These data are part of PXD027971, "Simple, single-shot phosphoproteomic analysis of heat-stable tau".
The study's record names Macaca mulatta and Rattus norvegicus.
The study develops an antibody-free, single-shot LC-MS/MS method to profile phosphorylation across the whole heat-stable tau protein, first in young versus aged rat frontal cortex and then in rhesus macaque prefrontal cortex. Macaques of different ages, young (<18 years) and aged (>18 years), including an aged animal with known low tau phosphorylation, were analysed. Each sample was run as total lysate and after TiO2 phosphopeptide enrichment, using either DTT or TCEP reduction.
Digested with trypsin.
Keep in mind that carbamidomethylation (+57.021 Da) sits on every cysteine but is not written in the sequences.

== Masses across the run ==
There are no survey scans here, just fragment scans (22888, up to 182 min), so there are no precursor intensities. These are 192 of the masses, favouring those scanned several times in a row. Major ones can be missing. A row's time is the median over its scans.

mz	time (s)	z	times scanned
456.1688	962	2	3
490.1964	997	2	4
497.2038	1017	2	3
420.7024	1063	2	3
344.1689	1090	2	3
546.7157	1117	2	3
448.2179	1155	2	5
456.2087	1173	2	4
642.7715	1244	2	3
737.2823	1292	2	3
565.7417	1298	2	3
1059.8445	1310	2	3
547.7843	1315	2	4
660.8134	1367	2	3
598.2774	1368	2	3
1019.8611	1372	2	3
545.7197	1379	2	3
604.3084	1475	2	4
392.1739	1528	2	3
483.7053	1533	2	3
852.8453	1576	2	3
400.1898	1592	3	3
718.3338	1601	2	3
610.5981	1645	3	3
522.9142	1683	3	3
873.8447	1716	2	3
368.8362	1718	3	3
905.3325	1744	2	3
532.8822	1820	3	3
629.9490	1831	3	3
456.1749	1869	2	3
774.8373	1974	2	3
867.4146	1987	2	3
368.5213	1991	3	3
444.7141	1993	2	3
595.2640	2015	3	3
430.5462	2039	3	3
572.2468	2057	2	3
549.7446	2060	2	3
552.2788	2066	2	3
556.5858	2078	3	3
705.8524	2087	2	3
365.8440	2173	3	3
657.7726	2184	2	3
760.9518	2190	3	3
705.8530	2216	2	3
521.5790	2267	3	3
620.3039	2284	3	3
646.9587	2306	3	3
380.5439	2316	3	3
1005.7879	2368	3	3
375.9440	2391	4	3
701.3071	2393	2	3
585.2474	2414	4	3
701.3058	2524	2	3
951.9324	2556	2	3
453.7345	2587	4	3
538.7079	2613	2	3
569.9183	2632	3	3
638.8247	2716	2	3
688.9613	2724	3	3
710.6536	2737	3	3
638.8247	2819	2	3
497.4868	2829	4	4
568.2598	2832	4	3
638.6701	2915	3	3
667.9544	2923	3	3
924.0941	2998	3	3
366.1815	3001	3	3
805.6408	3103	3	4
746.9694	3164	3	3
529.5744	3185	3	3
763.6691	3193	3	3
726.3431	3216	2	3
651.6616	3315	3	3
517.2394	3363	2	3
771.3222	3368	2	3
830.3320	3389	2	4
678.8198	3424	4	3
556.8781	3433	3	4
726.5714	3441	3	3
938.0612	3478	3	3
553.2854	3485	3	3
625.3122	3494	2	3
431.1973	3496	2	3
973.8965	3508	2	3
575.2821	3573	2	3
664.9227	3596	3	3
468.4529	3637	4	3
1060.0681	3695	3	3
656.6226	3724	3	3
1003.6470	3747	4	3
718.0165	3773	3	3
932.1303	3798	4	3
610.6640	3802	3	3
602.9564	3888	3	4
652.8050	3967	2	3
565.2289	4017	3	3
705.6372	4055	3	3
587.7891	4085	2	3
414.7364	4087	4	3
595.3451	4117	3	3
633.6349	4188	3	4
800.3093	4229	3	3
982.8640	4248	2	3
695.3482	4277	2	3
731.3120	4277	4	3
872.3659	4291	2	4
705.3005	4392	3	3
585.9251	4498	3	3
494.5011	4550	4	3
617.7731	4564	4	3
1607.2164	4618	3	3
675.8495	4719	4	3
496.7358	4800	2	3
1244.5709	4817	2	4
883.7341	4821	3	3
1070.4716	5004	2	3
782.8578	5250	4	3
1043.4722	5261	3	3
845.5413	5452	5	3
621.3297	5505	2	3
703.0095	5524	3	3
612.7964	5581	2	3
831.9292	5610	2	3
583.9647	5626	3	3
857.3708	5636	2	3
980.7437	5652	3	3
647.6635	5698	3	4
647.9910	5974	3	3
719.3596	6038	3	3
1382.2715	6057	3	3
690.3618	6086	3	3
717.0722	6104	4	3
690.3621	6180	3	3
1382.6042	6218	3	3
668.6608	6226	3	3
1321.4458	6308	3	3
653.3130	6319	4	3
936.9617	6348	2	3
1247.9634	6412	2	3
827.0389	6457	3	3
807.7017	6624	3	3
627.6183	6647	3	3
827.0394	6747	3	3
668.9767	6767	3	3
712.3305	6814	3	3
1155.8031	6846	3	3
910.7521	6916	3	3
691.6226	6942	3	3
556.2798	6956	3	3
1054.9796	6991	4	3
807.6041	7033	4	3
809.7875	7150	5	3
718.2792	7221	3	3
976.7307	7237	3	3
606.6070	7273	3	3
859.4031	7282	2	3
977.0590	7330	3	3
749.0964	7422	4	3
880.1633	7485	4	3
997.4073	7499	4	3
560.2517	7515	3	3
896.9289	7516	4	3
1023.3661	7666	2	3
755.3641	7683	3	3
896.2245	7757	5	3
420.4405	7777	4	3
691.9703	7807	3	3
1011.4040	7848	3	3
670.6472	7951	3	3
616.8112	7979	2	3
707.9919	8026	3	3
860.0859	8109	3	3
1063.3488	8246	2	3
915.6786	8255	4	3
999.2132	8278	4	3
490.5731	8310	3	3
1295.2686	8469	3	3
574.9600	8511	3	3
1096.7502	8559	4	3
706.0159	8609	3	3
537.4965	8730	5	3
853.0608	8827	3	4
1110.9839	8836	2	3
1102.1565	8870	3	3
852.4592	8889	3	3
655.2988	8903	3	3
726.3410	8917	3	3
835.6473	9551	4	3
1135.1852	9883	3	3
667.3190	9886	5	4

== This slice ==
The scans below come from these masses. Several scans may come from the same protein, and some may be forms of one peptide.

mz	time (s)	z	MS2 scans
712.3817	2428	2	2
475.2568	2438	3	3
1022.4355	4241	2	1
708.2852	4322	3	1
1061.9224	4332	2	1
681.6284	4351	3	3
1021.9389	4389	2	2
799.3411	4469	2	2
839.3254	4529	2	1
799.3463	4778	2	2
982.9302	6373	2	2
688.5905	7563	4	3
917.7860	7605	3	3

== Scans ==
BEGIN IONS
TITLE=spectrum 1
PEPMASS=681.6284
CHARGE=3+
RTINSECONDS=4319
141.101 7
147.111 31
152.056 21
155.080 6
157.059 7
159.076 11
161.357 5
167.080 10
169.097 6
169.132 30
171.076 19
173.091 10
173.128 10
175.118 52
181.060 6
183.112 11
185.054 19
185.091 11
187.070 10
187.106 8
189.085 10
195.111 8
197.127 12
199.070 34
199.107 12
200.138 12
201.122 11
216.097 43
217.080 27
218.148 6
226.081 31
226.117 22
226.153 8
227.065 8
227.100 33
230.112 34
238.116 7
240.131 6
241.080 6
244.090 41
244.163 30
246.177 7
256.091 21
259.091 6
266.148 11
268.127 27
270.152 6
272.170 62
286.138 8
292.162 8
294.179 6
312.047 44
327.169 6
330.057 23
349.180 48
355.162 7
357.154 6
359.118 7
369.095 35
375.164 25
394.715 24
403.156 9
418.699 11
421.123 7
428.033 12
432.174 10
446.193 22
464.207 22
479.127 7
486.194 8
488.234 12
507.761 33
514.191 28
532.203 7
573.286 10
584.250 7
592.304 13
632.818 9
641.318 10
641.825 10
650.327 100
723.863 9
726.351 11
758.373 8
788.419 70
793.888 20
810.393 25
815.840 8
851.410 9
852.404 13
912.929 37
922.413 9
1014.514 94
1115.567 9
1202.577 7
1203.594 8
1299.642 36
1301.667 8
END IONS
Best match: NEDAS(+79.97)FPSTPEPVKDSSR
P(correct): 99%
Alternative assignments: none close
Source protein: Reticulon-4 (Rtn4, Q9JK11, Rattus norvegicus)
Fragment ions: y1 (175.118), y3 (349.180), y4 (464.207), y5 (592.304), y7 (788.419), y7++ (394.715), y9 (1014.514), y9++ (507.761), y10 (1115.567), y11 (1202.577), y12 (1299.642), y12++ (650.327), y13++ (723.863), b2 (244.090), b3 (359.118), y4-H2O (446.193), y12-H2O++ (641.318), y12-NH3++ (641.825), y14-H3PO4++ (758.373), y15-H3PO4++ (793.888), y16-H3PO4++ (851.410), b2-H2O (226.081), b2-NH3 (227.065), a2 (216.097), int(DA-CO) (159.076), int(PS-H2O) (167.080), int(PV-CO) (169.132), int(ST-H2O) (171.076), int(PS) (185.091), int(DA) (187.070), int(ST) (189.085), int(PV) (197.127), int(TP) (199.107), int(PE) (227.100), int(PST-H2O) (268.127), int(PST) (286.138)

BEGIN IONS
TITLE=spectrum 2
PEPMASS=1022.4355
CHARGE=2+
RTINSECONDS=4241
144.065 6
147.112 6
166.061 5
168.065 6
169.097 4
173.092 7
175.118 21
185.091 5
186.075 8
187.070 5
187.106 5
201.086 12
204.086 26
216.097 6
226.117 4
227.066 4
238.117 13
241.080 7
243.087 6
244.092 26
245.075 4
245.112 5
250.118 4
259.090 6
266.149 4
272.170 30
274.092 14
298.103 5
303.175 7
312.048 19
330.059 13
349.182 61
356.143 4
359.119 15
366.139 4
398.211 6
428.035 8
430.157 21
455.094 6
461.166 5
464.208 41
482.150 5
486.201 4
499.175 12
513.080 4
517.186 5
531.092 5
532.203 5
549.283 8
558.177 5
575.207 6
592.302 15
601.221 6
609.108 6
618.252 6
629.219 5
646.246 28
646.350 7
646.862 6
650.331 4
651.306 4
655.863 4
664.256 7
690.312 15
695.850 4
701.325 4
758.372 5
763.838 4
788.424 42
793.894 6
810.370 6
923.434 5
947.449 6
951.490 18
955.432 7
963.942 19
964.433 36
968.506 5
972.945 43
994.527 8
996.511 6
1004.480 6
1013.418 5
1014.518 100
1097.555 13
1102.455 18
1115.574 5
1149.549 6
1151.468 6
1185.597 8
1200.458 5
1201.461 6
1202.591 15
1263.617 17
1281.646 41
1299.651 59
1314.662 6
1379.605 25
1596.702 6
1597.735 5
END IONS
Best match: NEDASFPST(+79.97)PEPVKDSSR selected as M+1
P(correct): 90%
Alternative assignments: NEDASFPS(+79.97)TPEPVKDSSR selected as M+1 - 5%
The site of the modification is ambiguous.
Source protein: Reticulon-4 (Rtn4, Q9JK11, Rattus norvegicus)
Fragment ions for the leading candidate: y1 (175.118), y3 (349.182), y4 (464.208), y5 (592.302), y7 (788.424), y9 (1014.518), y12 (1379.605), y12++ (690.312), y13++ (763.838), b2 (244.092), b3 (359.119), b4 (430.157), b5 (517.186), b6 (664.256), y9-H2O (996.511), y10-H3PO4 (1097.555), y10-H3PO4++ (549.283), y12-H3PO4 (1281.646), y14-H3PO4++ (758.372), y15-H3PO4++ (793.894), b2-NH3 (227.066), b5-H2O (499.175), b6-H2O (646.246), b15-H3PO4 (1596.702), a2 (216.097), precursor-H3PO4++ (972.945), precursor-NH3++ (1013.418), int(PS) (185.091), int(DA) (187.070), int(ED) (245.075)

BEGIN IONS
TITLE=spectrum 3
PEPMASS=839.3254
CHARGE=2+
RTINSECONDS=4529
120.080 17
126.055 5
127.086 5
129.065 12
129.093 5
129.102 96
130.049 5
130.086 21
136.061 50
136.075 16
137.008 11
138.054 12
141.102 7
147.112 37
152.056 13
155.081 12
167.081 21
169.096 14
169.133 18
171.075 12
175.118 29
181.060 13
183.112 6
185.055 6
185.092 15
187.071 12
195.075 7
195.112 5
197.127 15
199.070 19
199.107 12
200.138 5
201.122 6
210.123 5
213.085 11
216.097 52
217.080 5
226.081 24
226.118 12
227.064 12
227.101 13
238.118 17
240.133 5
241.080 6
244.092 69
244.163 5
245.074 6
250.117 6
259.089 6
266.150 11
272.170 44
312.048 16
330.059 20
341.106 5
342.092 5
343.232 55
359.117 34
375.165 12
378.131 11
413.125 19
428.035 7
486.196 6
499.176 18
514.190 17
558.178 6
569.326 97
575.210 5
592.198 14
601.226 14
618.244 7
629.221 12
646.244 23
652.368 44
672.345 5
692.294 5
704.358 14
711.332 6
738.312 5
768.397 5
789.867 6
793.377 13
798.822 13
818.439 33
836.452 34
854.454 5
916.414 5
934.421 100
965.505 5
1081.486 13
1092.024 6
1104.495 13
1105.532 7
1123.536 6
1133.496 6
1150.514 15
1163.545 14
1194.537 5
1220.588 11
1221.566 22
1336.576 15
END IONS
Relative to scan 1, this peptide measures about 365.23 Da lighter. Shared peaks include that scan's b2 and b3. Shifted by that mass: scan 1's y12 to 934.421 (y8 here).
Best match: NEDAS(+79.97)FPST(+79.97)PEPVK
P(correct): 90%
Alternative assignments: NEDAS(+79.97)FPS(+79.97)TPEPVK - 5%
The site of the modification is ambiguous.
Source protein: Reticulon-4 (Rtn4, Q9JK11, Rattus norvegicus)
Fragment ions for the leading candidate: y1 (147.112), y3 (343.232), y5 (569.326), y8 (934.421), y9 (1081.486), b2 (244.092), b3 (359.117), y1-H2O (129.102), y1-NH3 (130.086), y6-H3PO4 (652.368), y8-H3PO4 (836.452), y8-H2O (916.414), y10-H3PO4 (1150.514), y12-H3PO4 (1336.576), b2-H2O (226.081), b2-NH3 (227.064), b3-H2O (341.106), b3-NH3 (342.092), b4-NH3 (413.125), b5-H3PO4 (499.176), b6-H3PO4 (646.244), a2 (216.097), int(PS-H2O) (167.081), int(PV-CO) (169.133), int(PS) (185.092), int(DA) (187.071), int(PV) (197.127), int(PE-CO) (199.107), int(ED-CO) (217.080), int(PE) (227.101), int(ED) (245.074), int(PST(+79.97)PE) (592.198), imm(F) (120.080)

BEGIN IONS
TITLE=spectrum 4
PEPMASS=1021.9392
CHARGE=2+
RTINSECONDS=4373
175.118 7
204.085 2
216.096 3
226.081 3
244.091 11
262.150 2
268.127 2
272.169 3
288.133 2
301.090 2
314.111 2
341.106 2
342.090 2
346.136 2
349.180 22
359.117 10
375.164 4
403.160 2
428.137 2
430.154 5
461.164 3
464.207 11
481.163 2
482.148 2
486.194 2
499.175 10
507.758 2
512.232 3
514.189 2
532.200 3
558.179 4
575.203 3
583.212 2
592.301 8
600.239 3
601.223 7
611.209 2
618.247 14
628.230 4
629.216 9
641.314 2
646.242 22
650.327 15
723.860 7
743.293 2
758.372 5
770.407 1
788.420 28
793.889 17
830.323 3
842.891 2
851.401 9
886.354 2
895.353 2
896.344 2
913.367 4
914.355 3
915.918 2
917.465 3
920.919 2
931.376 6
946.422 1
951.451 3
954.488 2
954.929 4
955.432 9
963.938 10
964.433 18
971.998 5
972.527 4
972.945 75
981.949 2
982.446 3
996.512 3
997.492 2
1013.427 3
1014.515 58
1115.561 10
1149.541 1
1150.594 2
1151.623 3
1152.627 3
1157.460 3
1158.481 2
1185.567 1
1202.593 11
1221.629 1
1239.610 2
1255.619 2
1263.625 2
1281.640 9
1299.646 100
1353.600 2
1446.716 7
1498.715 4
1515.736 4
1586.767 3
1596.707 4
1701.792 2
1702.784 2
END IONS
Same neutral mass as scan 1, in a different charge state. Recurring here: scan 1's y7, y9, y9++, y10, y11, y12, y12++ and y13++.
Best match: NEDAS(+79.97)FPSTPEPVKDSSR
P(correct): 99%
Alternative assignments: none close
Source protein: Reticulon-4 (Rtn4, Q9JK11, Rattus norvegicus)
Fragment ions: y1 (175.118), y2 (262.150), y3 (349.180), y4 (464.207), y5 (592.301), y7 (788.420), y8 (917.465), y9 (1014.515), y9++ (507.758), y10 (1115.561), y11 (1202.593), y12 (1299.646), y12++ (650.327), y13 (1446.716), y13++ (723.860), b2 (244.091), b3 (359.117), b4 (430.154), y7-H2O (770.407), y9-H2O (996.512), y9-NH3 (997.492), y11-NH3 (1185.567), y12-H2O (1281.640), y14-H3PO4 (1515.736), y14-H3PO4++ (758.372), y15-H3PO4 (1586.767), y15-H3PO4++ (793.889), y16-H3PO4 (1701.792), y16-H3PO4++ (851.401), y17-H3PO4++ (915.918), b2-H2O (226.081), b3-H2O (341.106), b3-NH3 (342.090), b5-H3PO4 (499.175), b6-H3PO4 (646.242), b7-H3PO4 (743.293), b8-H3PO4 (830.323), b9-H3PO4 (931.376), b11-H3PO4 (1157.460), b15-H3PO4 (1596.707), a2 (216.096), precursor-H3PO4++ (972.945), precursor-NH3++ (1013.427), int(PSTPE) (512.232), y16-H3PO4 M+1 (1702.784)

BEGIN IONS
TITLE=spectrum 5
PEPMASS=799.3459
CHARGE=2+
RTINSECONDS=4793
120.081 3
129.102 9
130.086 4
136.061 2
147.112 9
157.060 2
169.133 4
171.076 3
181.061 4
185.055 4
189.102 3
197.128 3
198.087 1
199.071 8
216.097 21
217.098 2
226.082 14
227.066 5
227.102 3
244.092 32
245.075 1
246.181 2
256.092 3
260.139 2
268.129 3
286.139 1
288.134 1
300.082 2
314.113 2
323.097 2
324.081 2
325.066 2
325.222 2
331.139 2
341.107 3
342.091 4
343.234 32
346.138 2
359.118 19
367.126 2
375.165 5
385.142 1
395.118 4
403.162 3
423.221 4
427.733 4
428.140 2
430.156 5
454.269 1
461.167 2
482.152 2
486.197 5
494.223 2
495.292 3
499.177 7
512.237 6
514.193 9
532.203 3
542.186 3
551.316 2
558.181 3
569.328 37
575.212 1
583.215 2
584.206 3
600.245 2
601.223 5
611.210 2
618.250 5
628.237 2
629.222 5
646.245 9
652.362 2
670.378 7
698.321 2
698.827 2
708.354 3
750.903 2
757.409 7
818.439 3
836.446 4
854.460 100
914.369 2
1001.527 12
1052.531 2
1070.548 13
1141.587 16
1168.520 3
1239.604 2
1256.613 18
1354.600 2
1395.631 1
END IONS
Compared with scan 3, the neutral mass is about 79.96 Da lighter. The peaks in common include scan 3's b2, b3, y1, y3 and y5. Moved by the same mass: scan 3's y8 to 854.460, y9 to 1001.527.
Best match: NEDAS(+79.97)FPSTPEPVK
P(correct): 99%
Alternative assignments: none close
Source protein: Reticulon-4 (Rtn4, Q9JK11, Rattus norvegicus)
Fragment ions: y1 (147.112), y2 (246.181), y3 (343.234), y5 (569.328), y6 (670.378), y7 (757.409), y8 (854.460), y8++ (427.733), y9 (1001.527), y10 (1168.520), y12 (1354.600), b2 (244.092), b3 (359.118), b4 (430.156), y1-H2O (129.102), y1-NH3 (130.086), y3-H2O (325.222), y4-H2O (454.269), y5-H2O (551.316), y6-H2O (652.362), y8-H2O (836.446), y10-H3PO4 (1070.548), y11-H3PO4 (1141.587), y12-H3PO4 (1256.613), b2-H2O (226.082), b2-NH3 (227.066), b3-H2O (341.107), b3-NH3 (342.091), b5-H3PO4 (499.177), b6-H3PO4 (646.245), a2 (216.097), int(PV-CO) (169.133), int(PV) (197.128), int(PE) (227.102), int(ED) (245.075), int(PST-H2O) (268.129), int(PST) (286.139), int(PEPV) (423.221), int(PSTPE) (512.237), imm(F) (120.081), a2 M+1 (217.098)

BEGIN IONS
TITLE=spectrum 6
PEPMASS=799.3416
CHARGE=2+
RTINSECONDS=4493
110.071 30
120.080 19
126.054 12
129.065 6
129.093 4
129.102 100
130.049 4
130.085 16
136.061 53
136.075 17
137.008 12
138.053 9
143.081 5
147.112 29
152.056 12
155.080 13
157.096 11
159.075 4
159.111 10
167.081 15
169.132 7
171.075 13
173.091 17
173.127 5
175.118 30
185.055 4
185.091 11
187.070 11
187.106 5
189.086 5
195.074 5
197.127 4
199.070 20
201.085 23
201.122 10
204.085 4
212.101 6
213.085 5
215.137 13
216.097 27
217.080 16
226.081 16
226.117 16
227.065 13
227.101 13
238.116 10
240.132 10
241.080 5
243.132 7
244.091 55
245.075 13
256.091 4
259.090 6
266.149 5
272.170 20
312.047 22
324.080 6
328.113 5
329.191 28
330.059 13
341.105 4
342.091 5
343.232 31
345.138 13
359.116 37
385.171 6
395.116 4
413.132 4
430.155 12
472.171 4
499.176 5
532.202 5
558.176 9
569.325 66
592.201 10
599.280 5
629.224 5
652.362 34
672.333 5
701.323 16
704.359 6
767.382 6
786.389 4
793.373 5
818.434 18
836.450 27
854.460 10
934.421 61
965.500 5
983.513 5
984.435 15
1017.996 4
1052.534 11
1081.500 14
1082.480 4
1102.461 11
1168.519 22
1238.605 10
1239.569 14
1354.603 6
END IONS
Same precursor as scan 5, but 5 min earlier. A modification may sit on another residue here, which would move the fragments between the two sites. Recurring here: that scan's b2, b3, b4, y1, y3, y5 and y10.
Best match: NEDASFPST(+79.97)PEPVK
P(correct): 90%
Alternative assignments: NEDASFPS(+79.97)TPEPVK - 10%
The site of the modification is ambiguous.
Source protein: Reticulon-4 (Rtn4, Q9JK11, Rattus norvegicus)
Fragment ions for the leading candidate: y1 (147.112), y3 (343.232), y5 (569.325), y8 (934.421), y9 (1081.500), y10 (1168.519), y11 (1239.569), b2 (244.091), b3 (359.116), b4 (430.155), y1-H2O (129.102), y1-NH3 (130.085), y6-H3PO4 (652.362), y8-H3PO4 (836.450), y9-H3PO4 (983.513), b2-H2O (226.081), b2-NH3 (227.065), b3-H2O (341.105), b3-NH3 (342.091), b4-NH3 (413.132), b5-H2O (499.176), a2 (216.097), int(PST(+79.97)PE) (592.201), imm(F) (120.080)

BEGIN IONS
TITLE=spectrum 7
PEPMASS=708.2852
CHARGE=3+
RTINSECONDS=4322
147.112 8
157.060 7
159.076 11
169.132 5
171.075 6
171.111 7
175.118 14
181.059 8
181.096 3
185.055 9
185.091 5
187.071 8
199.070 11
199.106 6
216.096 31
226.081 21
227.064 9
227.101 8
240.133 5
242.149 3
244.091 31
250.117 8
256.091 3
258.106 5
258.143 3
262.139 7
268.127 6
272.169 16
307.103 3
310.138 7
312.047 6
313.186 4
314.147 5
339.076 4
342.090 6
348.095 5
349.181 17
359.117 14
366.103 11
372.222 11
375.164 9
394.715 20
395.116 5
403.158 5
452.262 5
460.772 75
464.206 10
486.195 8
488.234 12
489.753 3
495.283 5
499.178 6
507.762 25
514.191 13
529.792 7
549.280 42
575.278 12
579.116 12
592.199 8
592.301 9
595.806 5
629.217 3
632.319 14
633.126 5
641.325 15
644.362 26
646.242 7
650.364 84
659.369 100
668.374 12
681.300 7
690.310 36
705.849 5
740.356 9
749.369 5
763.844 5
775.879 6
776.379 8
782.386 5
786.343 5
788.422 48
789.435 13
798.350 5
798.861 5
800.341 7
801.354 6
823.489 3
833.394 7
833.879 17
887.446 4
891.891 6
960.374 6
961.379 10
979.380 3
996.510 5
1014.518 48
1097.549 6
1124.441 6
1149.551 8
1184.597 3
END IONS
Relative to scan 4, the neutral mass is about 79.97 Da heavier. Recurring here: that scan's b3, y1, y3, y4, y5, y7, y9 and y9++. Moved by the same mass, divided by the ion's charge: scan 4's y12++ to 690.310, y13++ to 763.844.
Best match: NEDAS(+79.97)FPST(+79.97)PEPVKDSSR
P(correct): 98%
Alternative assignments: none close
Source protein: Reticulon-4 (Rtn4, Q9JK11, Rattus norvegicus)
Fragment ions: y1 (175.118), y3 (349.181), y4 (464.206), y5 (592.301), y7 (788.422), y7++ (394.715), y9 (1014.518), y9++ (507.762), y12++ (690.310), y13++ (763.844), b2 (244.091), b3 (359.117), y5-NH3 (575.278), y9-H2O (996.510), y10-H3PO4 (1097.549), y10-H3PO4++ (549.280), y12-H3PO4++ (641.325), y12-H2O++ (681.300), y14-H3PO4++ (798.350), y15-H3PO4++ (833.879), b2-H2O (226.081), b2-NH3 (227.064), b3-NH3 (342.090), b5-H3PO4 (499.178), b6-H3PO4 (646.242), a2 (216.096), int(PST(+79.97)-H2O) (348.095), int(PST(+79.97)) (366.103), int(PST(+79.97)PE) (592.199)

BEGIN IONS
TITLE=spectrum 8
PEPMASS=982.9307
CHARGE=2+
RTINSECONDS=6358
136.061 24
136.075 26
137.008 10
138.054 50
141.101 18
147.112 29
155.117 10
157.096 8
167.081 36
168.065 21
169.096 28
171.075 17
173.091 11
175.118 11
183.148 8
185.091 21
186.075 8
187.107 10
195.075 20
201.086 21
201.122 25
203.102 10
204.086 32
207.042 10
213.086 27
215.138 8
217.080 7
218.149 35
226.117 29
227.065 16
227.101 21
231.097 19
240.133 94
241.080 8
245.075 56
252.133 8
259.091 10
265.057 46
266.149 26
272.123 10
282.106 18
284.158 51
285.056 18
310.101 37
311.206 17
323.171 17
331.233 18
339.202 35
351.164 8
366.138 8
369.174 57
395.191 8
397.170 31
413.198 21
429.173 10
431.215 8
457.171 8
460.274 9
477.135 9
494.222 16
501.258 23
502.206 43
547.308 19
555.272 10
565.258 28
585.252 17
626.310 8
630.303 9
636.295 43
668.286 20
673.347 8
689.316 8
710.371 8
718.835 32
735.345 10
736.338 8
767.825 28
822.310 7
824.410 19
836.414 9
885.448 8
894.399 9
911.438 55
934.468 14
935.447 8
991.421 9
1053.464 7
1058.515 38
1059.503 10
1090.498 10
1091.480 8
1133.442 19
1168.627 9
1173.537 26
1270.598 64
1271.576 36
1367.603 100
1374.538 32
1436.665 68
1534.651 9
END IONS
Best match: LSTEPS(+79.97)PDFSNYSEIAK
P(correct): 99%
Alternative assignments: none close
Source protein: Reticulon-4 (Rtn4, Q9JK11, Rattus norvegicus)
Fragment ions: y1 (147.112), y2 (218.149), y3 (331.233), y4 (460.274), y5 (547.308), y6 (710.371), y7 (824.410), y8 (911.438), y9 (1058.515), y10 (1173.537), y11 (1270.598), y13 (1534.651), y13++ (767.825), b2 (201.122), b4 (431.215), y13-H3PO4 (1436.665), y13-H3PO4++ (718.835), b3-H2O (284.158), b4-H2O (413.198), int(PS(+79.97)PD) (477.135), imm(Y) (136.075)

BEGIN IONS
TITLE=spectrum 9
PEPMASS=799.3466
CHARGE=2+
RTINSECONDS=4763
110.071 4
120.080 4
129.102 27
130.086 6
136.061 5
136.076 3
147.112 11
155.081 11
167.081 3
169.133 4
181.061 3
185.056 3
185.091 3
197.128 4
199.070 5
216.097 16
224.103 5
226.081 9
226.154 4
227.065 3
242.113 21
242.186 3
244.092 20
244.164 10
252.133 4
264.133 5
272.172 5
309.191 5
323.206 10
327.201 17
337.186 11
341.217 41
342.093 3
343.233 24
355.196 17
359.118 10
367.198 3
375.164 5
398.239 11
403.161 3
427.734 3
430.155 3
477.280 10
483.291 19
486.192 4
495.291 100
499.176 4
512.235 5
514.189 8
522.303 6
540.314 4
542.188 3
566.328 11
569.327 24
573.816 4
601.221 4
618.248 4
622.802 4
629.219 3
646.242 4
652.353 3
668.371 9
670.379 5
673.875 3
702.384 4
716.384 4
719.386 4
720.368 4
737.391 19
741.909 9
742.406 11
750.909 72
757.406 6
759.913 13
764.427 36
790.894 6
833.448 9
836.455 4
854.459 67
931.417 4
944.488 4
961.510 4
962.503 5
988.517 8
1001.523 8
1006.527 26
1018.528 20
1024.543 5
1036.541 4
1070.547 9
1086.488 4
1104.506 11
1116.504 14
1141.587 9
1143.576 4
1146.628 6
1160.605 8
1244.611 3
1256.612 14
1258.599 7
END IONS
Same precursor as scan 5. Recurring here: scan 5's y1, y3, y5, y6, y7, y8, y8++ and y9.
Best match: NEDAS(+79.97)FPSTPEPVK
P(correct): 98%
Alternative assignments: none close
Source protein: Reticulon-4 (Rtn4, Q9JK11, Rattus norvegicus)
Fragment ions: y1 (147.112), y3 (343.233), y5 (569.327), y6 (670.379), y7 (757.406), y8 (854.459), y8++ (427.734), y9 (1001.523), b2 (244.092), b3 (359.118), b4 (430.155), y1-H2O (129.102), y1-NH3 (130.086), y8-H2O (836.455), y10-H3PO4 (1070.547), y11-H3PO4 (1141.587), y12-H3PO4 (1256.612), b2-H2O (226.081), b2-NH3 (227.065), b3-NH3 (342.093), b5-H3PO4 (499.176), b6-H3PO4 (646.242), a2 (216.097), int(PSTPE) (512.235), imm(F) (120.080)

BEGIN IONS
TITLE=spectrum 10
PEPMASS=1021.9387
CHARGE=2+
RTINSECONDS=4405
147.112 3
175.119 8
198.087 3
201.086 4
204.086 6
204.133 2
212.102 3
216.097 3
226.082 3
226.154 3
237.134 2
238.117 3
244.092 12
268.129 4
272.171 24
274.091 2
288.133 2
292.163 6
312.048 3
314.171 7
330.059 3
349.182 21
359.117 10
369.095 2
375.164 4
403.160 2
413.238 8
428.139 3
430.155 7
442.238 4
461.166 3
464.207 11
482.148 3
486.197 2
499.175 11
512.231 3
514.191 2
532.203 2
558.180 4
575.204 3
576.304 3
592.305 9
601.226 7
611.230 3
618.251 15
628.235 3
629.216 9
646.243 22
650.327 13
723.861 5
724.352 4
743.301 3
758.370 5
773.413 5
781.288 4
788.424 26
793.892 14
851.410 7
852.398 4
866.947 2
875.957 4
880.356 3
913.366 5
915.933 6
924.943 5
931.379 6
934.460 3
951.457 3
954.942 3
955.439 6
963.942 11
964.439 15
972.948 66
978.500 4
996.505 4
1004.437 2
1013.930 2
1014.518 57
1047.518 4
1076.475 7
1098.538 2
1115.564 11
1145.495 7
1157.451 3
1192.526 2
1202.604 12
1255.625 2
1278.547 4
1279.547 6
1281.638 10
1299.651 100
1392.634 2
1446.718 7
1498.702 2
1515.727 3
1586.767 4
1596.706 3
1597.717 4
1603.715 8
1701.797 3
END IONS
The same neutral mass as scan 1, in a different charge state. Recurring here: that scan's y5, y7, y9, y10, y11, y12, y12++ and y13++.
Best match: NEDAS(+79.97)FPSTPEPVKDSSR
P(correct): 99%
Alternative assignments: none close
Source protein: Reticulon-4 (Rtn4, Q9JK11, Rattus norvegicus)
Fragment ions: y1 (175.119), y3 (349.182), y4 (464.207), y5 (592.305), y7 (788.424), y9 (1014.518), y10 (1115.564), y11 (1202.604), y12 (1299.651), y12++ (650.327), y13 (1446.718), y13++ (723.861), b2 (244.092), b3 (359.117), b4 (430.155), y9-H2O (996.505), y10-NH3 (1098.538), y12-H2O (1281.638), y14-H3PO4 (1515.727), y14-H3PO4++ (758.370), y15-H3PO4 (1586.767), y15-H3PO4++ (793.892), y16-H3PO4 (1701.797), y16-H3PO4++ (851.410), y17-H3PO4++ (915.933), b2-H2O (226.082), b5-H3PO4 (499.175), b6-H3PO4 (646.243), b7-H3PO4 (743.301), b9-H3PO4 (931.379), b15-H3PO4 (1596.706), a2 (216.097), precursor-H3PO4++ (972.948), int(PSTPE) (512.231), b15-H3PO4 M+1 (1597.717)

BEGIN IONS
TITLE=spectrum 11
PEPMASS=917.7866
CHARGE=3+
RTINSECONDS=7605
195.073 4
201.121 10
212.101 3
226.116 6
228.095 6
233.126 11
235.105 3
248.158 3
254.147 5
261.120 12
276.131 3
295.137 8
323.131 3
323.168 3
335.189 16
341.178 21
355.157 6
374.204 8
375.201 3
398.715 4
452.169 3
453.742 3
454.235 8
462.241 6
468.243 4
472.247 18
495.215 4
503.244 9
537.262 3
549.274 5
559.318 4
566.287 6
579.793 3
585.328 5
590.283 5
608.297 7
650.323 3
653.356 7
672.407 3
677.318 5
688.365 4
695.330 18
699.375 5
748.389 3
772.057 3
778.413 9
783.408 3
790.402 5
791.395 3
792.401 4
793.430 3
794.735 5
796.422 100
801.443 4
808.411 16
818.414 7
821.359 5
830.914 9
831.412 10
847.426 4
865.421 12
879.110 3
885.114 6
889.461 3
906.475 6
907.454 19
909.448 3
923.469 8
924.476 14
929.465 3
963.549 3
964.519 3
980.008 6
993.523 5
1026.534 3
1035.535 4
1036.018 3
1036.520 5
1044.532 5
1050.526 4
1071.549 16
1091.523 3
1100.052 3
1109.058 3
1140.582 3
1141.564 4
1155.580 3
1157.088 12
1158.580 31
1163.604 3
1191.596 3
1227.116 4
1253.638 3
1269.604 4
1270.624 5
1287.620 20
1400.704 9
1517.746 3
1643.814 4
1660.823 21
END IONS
Best match: LSAS(+79.97)PQELGKPYLESFQPNLHSTK
P(correct): 99%
Alternative assignments: none close
Source protein: Reticulon-4 (Rtn4, Q9JK11, Rattus norvegicus)
Fragment ions: y2 (248.158), y3 (335.189), y4 (472.247), y5 (585.328), y6 (699.375), y7 (796.422), y7++ (398.715), y8 (924.476), y9 (1071.549), y10 (1158.580), y10++ (579.793), y11 (1287.620), y12 (1400.704), y14 (1660.823), y14++ (830.914), y16++ (923.469), y17++ (980.008), y18++ (1044.532), y20++ (1157.088), b2 (201.121), y4-H2O (454.235), y7-H2O (778.413), y8-H2O (906.475), y8-NH3 (907.454), y8-H2O++ (453.742), y11-H2O (1269.604), y18-H2O++ (1035.535), y18-NH3++ (1036.018), y19-NH3++ (1100.052), y21-H3PO4++ (1191.596), y22-H3PO4++ (1227.116), y23-H3PO4++ (1270.624), b3-H2O (254.147), b4-H3PO4 (341.178), b6-H3PO4 (566.287), b7-H3PO4 (695.330), b8-H3PO4 (808.411), b10-H3PO4 (993.523), b12-H3PO4 (1253.638), b14-H3PO4++ (748.389), b17-H3PO4++ (929.465), precursor-H3PO4+++ (885.114), int(PN) (212.101), int(PQ) (226.116), int(PY-CO) (233.126), int(SF) (235.105), int(PY) (261.120), int(FQ) (276.131), int(PQE) (355.157), int(PYL) (374.204), int(PNLH) (462.241), int(PQEL) (468.243), int(PYLE) (503.244), int(PNLHS) (549.274), int(PNLHST) (650.323), int(PQELGK) (653.356), y14++ M+1 (831.412), y18-NH3++ M+1 (1036.520)

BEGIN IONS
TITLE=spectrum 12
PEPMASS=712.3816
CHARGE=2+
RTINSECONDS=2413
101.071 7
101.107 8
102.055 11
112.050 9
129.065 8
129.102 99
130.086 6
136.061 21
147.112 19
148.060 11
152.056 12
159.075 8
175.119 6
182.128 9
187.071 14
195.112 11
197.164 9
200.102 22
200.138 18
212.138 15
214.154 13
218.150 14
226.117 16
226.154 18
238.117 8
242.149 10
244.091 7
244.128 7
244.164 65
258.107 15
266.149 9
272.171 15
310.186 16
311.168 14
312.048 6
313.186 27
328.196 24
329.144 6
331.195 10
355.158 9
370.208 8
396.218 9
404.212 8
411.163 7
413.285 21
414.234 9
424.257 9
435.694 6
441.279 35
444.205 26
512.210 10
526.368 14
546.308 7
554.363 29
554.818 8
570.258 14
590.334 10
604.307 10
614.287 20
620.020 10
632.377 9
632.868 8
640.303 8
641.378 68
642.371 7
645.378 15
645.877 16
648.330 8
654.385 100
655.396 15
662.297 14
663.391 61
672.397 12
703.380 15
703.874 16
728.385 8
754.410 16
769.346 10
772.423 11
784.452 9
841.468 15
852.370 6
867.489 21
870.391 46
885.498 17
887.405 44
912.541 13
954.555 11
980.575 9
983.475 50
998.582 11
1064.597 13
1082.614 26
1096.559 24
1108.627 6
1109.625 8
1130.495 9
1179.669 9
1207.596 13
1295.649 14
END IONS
Best match: KAQIITEKTS(+79.97)PK
P(correct): 85%
Alternative assignments: KAQIITEKT(+79.97)SPK - 15%
The site of the modification is ambiguous.
Source protein: Reticulon-4 (Rtn4, Q9JK11, Rattus norvegicus)
Fragment ions for the leading candidate: y1 (147.112), y2 (244.164), y3 (411.163), y4 (512.210), y5 (640.303), y6 (769.346), y7 (870.391), y8 (983.475), y9 (1096.559), y11 (1295.649), y11++ (648.330), b2 (200.138), b3 (328.196), b4 (441.279), b5 (554.363), b7 (784.452), b8 (912.541), y1-H2O (129.102), y1-NH3 (130.086), y2-H2O (226.154), y3-H3PO4 (313.186), y4-H3PO4 (414.234), y7-H3PO4 (772.423), y8-H3PO4 (885.498), y9-H3PO4 (998.582), y10-NH3 (1207.596), b2-H2O (182.128), b3-H2O (310.186), b3-NH3 (311.168), b4-NH3 (424.257), b10-H3PO4 (1082.614), b11-H3PO4 (1179.669), b11-H3PO4++ (590.334), a1 (101.107), a4 (413.285), a5 (526.368), precursor-H3PO4++ (663.391), int(AQ) (200.102), int(QI-CO) (214.154), int(QI) (242.149), imm(Q) (101.071), imm(E) (102.055)
Another precursor seems to contribute: AGEASAESTGAADGAPQEEGEAK, 3+, precursor 711.64. Ions: b2 (129.065), y2 (218.150), b3 (258.107), b4 (329.144), y4 (404.212), y6 (662.297), y8 (887.405), y11 (1130.495)

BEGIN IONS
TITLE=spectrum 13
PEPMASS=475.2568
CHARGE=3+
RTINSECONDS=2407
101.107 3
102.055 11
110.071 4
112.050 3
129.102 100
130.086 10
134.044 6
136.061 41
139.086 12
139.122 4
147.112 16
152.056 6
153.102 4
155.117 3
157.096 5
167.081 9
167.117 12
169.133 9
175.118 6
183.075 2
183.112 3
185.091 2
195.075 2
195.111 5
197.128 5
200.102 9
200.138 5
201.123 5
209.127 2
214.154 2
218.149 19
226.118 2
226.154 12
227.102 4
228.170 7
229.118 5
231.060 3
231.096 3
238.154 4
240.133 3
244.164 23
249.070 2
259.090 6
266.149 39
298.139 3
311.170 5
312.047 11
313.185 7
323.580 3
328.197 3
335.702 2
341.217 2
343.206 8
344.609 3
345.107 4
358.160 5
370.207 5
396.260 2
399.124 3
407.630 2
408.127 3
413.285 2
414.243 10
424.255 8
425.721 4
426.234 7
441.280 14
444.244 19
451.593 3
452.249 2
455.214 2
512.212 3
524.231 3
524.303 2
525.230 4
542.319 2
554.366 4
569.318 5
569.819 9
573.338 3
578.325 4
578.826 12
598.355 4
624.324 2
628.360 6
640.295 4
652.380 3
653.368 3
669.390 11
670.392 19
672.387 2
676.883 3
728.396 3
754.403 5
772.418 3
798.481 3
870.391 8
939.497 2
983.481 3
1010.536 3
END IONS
Same neutral mass as scan 12, at another charge and at about the same time. Recurring here: scan 12's b4, b5, y1, y2, y4, y5, y7 and y8.
Best match: KAQIITEKTS(+79.97)PK
P(correct): 98%
Alternative assignments: none close
Source protein: Reticulon-4 (Rtn4, Q9JK11, Rattus norvegicus)
Fragment ions: y1 (147.112), y2 (244.164), y4 (512.212), y5 (640.295), y7 (870.391), y8 (983.481), b2 (200.138), b3 (328.197), b4 (441.280), b5 (554.366), y1-H2O (129.102), y1-NH3 (130.086), y2-H2O (226.154), y3-H3PO4 (313.185), y3-H3PO4++ (157.096), y7-H3PO4 (772.418), b2-NH3 (183.112), b3-NH3 (311.170), b4-NH3 (424.255), a1 (101.107), a4 (413.285), imm(E) (102.055)

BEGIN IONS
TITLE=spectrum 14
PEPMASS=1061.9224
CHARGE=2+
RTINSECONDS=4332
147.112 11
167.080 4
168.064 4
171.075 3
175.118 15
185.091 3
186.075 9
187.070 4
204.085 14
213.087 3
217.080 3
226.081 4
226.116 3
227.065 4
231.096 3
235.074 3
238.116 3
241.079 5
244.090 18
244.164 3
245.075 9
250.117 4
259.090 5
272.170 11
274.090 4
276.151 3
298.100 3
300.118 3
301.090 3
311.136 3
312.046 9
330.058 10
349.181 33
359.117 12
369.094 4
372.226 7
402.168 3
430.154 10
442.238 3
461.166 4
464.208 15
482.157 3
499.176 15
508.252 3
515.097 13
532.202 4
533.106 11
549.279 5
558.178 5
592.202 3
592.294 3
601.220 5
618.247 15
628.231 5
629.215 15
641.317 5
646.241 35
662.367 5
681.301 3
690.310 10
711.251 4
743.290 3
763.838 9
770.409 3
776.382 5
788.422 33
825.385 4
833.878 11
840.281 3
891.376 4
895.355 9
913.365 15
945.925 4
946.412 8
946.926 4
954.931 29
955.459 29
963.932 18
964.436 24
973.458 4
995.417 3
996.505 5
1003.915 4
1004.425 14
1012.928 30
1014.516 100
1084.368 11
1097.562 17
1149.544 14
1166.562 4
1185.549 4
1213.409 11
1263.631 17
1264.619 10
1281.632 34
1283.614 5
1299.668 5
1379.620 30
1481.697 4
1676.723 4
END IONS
Same neutral mass as scan 7, in a different charge state and at about the same time. Shared peaks include that scan's b3, y1, y3, y4, y7, y9, y12++ and y13++.
Best match: NEDAS(+79.97)FPST(+79.97)PEPVKDSSR
P(correct): 98%
Alternative assignments: none close
Source protein: Reticulon-4 (Rtn4, Q9JK11, Rattus norvegicus)
Fragment ions: y1 (175.118), y3 (349.181), y4 (464.208), y7 (788.422), y9 (1014.516), y12 (1379.620), y12++ (690.310), y13++ (763.838), b2 (244.090), b3 (359.117), b4 (430.154), y7-H2O (770.409), y9-H2O (996.505), y10-H3PO4 (1097.562), y10-H3PO4++ (549.279), y12-H3PO4 (1281.632), y12-H3PO4++ (641.317), y12-H2O++ (681.301), y15-H3PO4++ (833.878), b2-H2O (226.081), b2-NH3 (227.065), b5-H3PO4 (499.176), b6-H3PO4 (646.241), b7-H3PO4 (743.290), precursor-H3PO4++ (1012.928), int(PS-H2O) (167.080), int(PS) (185.091), int(DA) (187.070), int(ED-CO) (217.080), int(ED) (245.075), int(PST(+79.97)PE) (592.202)

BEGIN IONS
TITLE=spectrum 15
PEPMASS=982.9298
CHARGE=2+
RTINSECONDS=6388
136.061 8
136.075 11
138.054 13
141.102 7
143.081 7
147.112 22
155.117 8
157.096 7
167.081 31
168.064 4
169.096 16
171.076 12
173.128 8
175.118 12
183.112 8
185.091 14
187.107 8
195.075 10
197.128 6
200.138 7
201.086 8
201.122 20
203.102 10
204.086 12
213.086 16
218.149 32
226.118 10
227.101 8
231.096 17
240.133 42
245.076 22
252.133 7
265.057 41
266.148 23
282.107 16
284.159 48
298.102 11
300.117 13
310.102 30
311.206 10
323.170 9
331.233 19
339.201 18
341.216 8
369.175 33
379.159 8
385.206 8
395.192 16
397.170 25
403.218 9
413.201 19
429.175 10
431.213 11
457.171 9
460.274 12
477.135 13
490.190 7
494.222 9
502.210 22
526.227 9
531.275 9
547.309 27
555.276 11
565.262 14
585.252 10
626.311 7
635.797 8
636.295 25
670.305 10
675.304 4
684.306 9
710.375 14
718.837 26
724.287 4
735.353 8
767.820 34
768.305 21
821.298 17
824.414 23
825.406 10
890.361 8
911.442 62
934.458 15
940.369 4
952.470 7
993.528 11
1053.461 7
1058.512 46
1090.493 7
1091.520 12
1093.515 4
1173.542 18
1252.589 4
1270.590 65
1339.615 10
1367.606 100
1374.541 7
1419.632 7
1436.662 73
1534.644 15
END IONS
The same precursor as scan 8. The peaks in common include scan 8's y6, y7, y8, y9, y10, y11, y13 and y13++.
Best match: LSTEPS(+79.97)PDFSNYSEIAK
P(correct): 99%
Alternative assignments: none close
Source protein: Reticulon-4 (Rtn4, Q9JK11, Rattus norvegicus)
Fragment ions: y1 (147.112), y2 (218.149), y3 (331.233), y4 (460.274), y5 (547.309), y6 (710.375), y7 (824.414), y8 (911.442), y9 (1058.512), y10 (1173.542), y11 (1270.590), y11++ (635.797), y13 (1534.644), y13++ (767.820), b2 (201.122), b4 (431.213), y2-H2O (200.138), y11-H2O (1252.589), y12-H3PO4 (1339.615), y12-H3PO4++ (670.305), y13-H3PO4 (1436.662), y13-H3PO4++ (718.837), b2-H2O (183.112), b3-H2O (284.159), b4-H2O (413.201), a2 (173.128), a4 (403.218), int(PS(+79.97)PD) (477.135), int(PDFSNY) (724.287), imm(Y) (136.075)

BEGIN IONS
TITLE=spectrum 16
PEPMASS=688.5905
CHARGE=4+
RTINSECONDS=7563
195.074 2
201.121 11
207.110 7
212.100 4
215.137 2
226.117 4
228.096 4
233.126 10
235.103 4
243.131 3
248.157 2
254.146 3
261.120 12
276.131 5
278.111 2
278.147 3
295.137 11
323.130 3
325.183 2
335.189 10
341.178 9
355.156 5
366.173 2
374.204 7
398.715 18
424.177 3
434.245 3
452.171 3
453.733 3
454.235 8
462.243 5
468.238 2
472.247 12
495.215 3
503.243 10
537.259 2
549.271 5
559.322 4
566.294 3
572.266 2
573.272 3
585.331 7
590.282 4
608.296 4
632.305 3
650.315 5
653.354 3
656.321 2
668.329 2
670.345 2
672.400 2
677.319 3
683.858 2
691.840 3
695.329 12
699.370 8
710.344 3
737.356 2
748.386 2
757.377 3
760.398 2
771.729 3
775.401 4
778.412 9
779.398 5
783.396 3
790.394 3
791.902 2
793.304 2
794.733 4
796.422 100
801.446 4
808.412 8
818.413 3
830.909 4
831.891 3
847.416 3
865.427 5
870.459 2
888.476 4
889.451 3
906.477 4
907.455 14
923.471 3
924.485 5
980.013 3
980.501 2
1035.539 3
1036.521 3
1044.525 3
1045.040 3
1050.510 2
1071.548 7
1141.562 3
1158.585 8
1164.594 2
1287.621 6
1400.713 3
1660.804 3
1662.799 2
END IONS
The same neutral mass as scan 11, in a different charge state. Recurring here: that scan's y10, y11, y12, y14, y14++, y16++, y17++ and y18++.
Best match: LSAS(+79.97)PQELGKPYLESFQPNLHSTK
P(correct): 95%
Alternative assignments: none close
Source protein: Reticulon-4 (Rtn4, Q9JK11, Rattus norvegicus)
Fragment ions: y2 (248.157), y3 (335.189), y4 (472.247), y5 (585.331), y6 (699.370), y7 (796.422), y7++ (398.715), y8 (924.485), y9 (1071.548), y10 (1158.585), y11 (1287.621), y12 (1400.713), y14 (1660.804), y14++ (830.909), y16++ (923.471), y17++ (980.013), y18++ (1044.525), y20+++ (771.729), b2 (201.121), b7 (793.304), y4-H2O (454.235), y7-H2O (778.412), y7-NH3 (779.398), y8-H2O (906.477), y8-NH3 (907.455), y8-H2O++ (453.733), y10-NH3 (1141.562), y12-H2O++ (691.840), y18-H2O++ (1035.539), b3-H2O (254.146), b4-H3PO4 (341.178), b6-H3PO4 (566.294), b7-H3PO4 (695.329), b8-H3PO4 (808.412), b9-H3PO4 (865.427), b13-H3PO4++ (683.858), b14-H3PO4++ (748.386), b15-H3PO4++ (791.902), b15-H2O++ (831.891), int(PN) (212.100), int(EL-CO) (215.137), int(PQ) (226.117), int(PY-CO) (233.126), int(EL) (243.131), int(PY) (261.120), int(FQ) (276.131), int(PNL) (325.183), int(PQE) (355.156), int(PYL) (374.204), int(PNLH) (462.243), int(PQEL) (468.238), int(PYLE) (503.243), int(PNLHS) (549.271), int(PNLHST) (650.315), int(PQELGK) (653.354)

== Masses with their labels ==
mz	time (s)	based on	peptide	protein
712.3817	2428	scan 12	KAQIITEKTS(+79.97)PK (site uncertain)	Rtn4
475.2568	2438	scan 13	KAQIITEKTS(+79.97)PK	Rtn4
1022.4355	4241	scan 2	NEDASFPST(+79.97)PEPVKDSSR selected as M+1 (site uncertain)	Rtn4
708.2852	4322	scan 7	NEDAS(+79.97)FPST(+79.97)PEPVKDSSR	Rtn4
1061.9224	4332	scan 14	NEDAS(+79.97)FPST(+79.97)PEPVKDSSR	Rtn4
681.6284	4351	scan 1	NEDAS(+79.97)FPSTPEPVKDSSR	Rtn4
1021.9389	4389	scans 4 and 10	NEDAS(+79.97)FPSTPEPVKDSSR	Rtn4
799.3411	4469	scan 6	NEDASFPST(+79.97)PEPVK (site uncertain)	Rtn4
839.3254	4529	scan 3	NEDAS(+79.97)FPST(+79.97)PEPVK (site uncertain)	Rtn4
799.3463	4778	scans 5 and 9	NEDAS(+79.97)FPSTPEPVK	Rtn4
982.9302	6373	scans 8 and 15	LSTEPS(+79.97)PDFSNYSEIAK	Rtn4
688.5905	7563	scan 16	LSAS(+79.97)PQELGKPYLESFQPNLHSTK	Rtn4
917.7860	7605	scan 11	LSAS(+79.97)PQELGKPYLESFQPNLHSTK	Rtn4

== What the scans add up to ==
- Scans 1, 2, 3, 4, 5, 6, 7, 8, 9, 10, 11, 12, 13, 14, 15 and 16: 5 peptides of Reticulon-4 (Rtn4, Q9JK11, Rattus norvegicus). These scans cover residues 421-438, 479-490, 684-700 and 763-786 of its 1163 residues.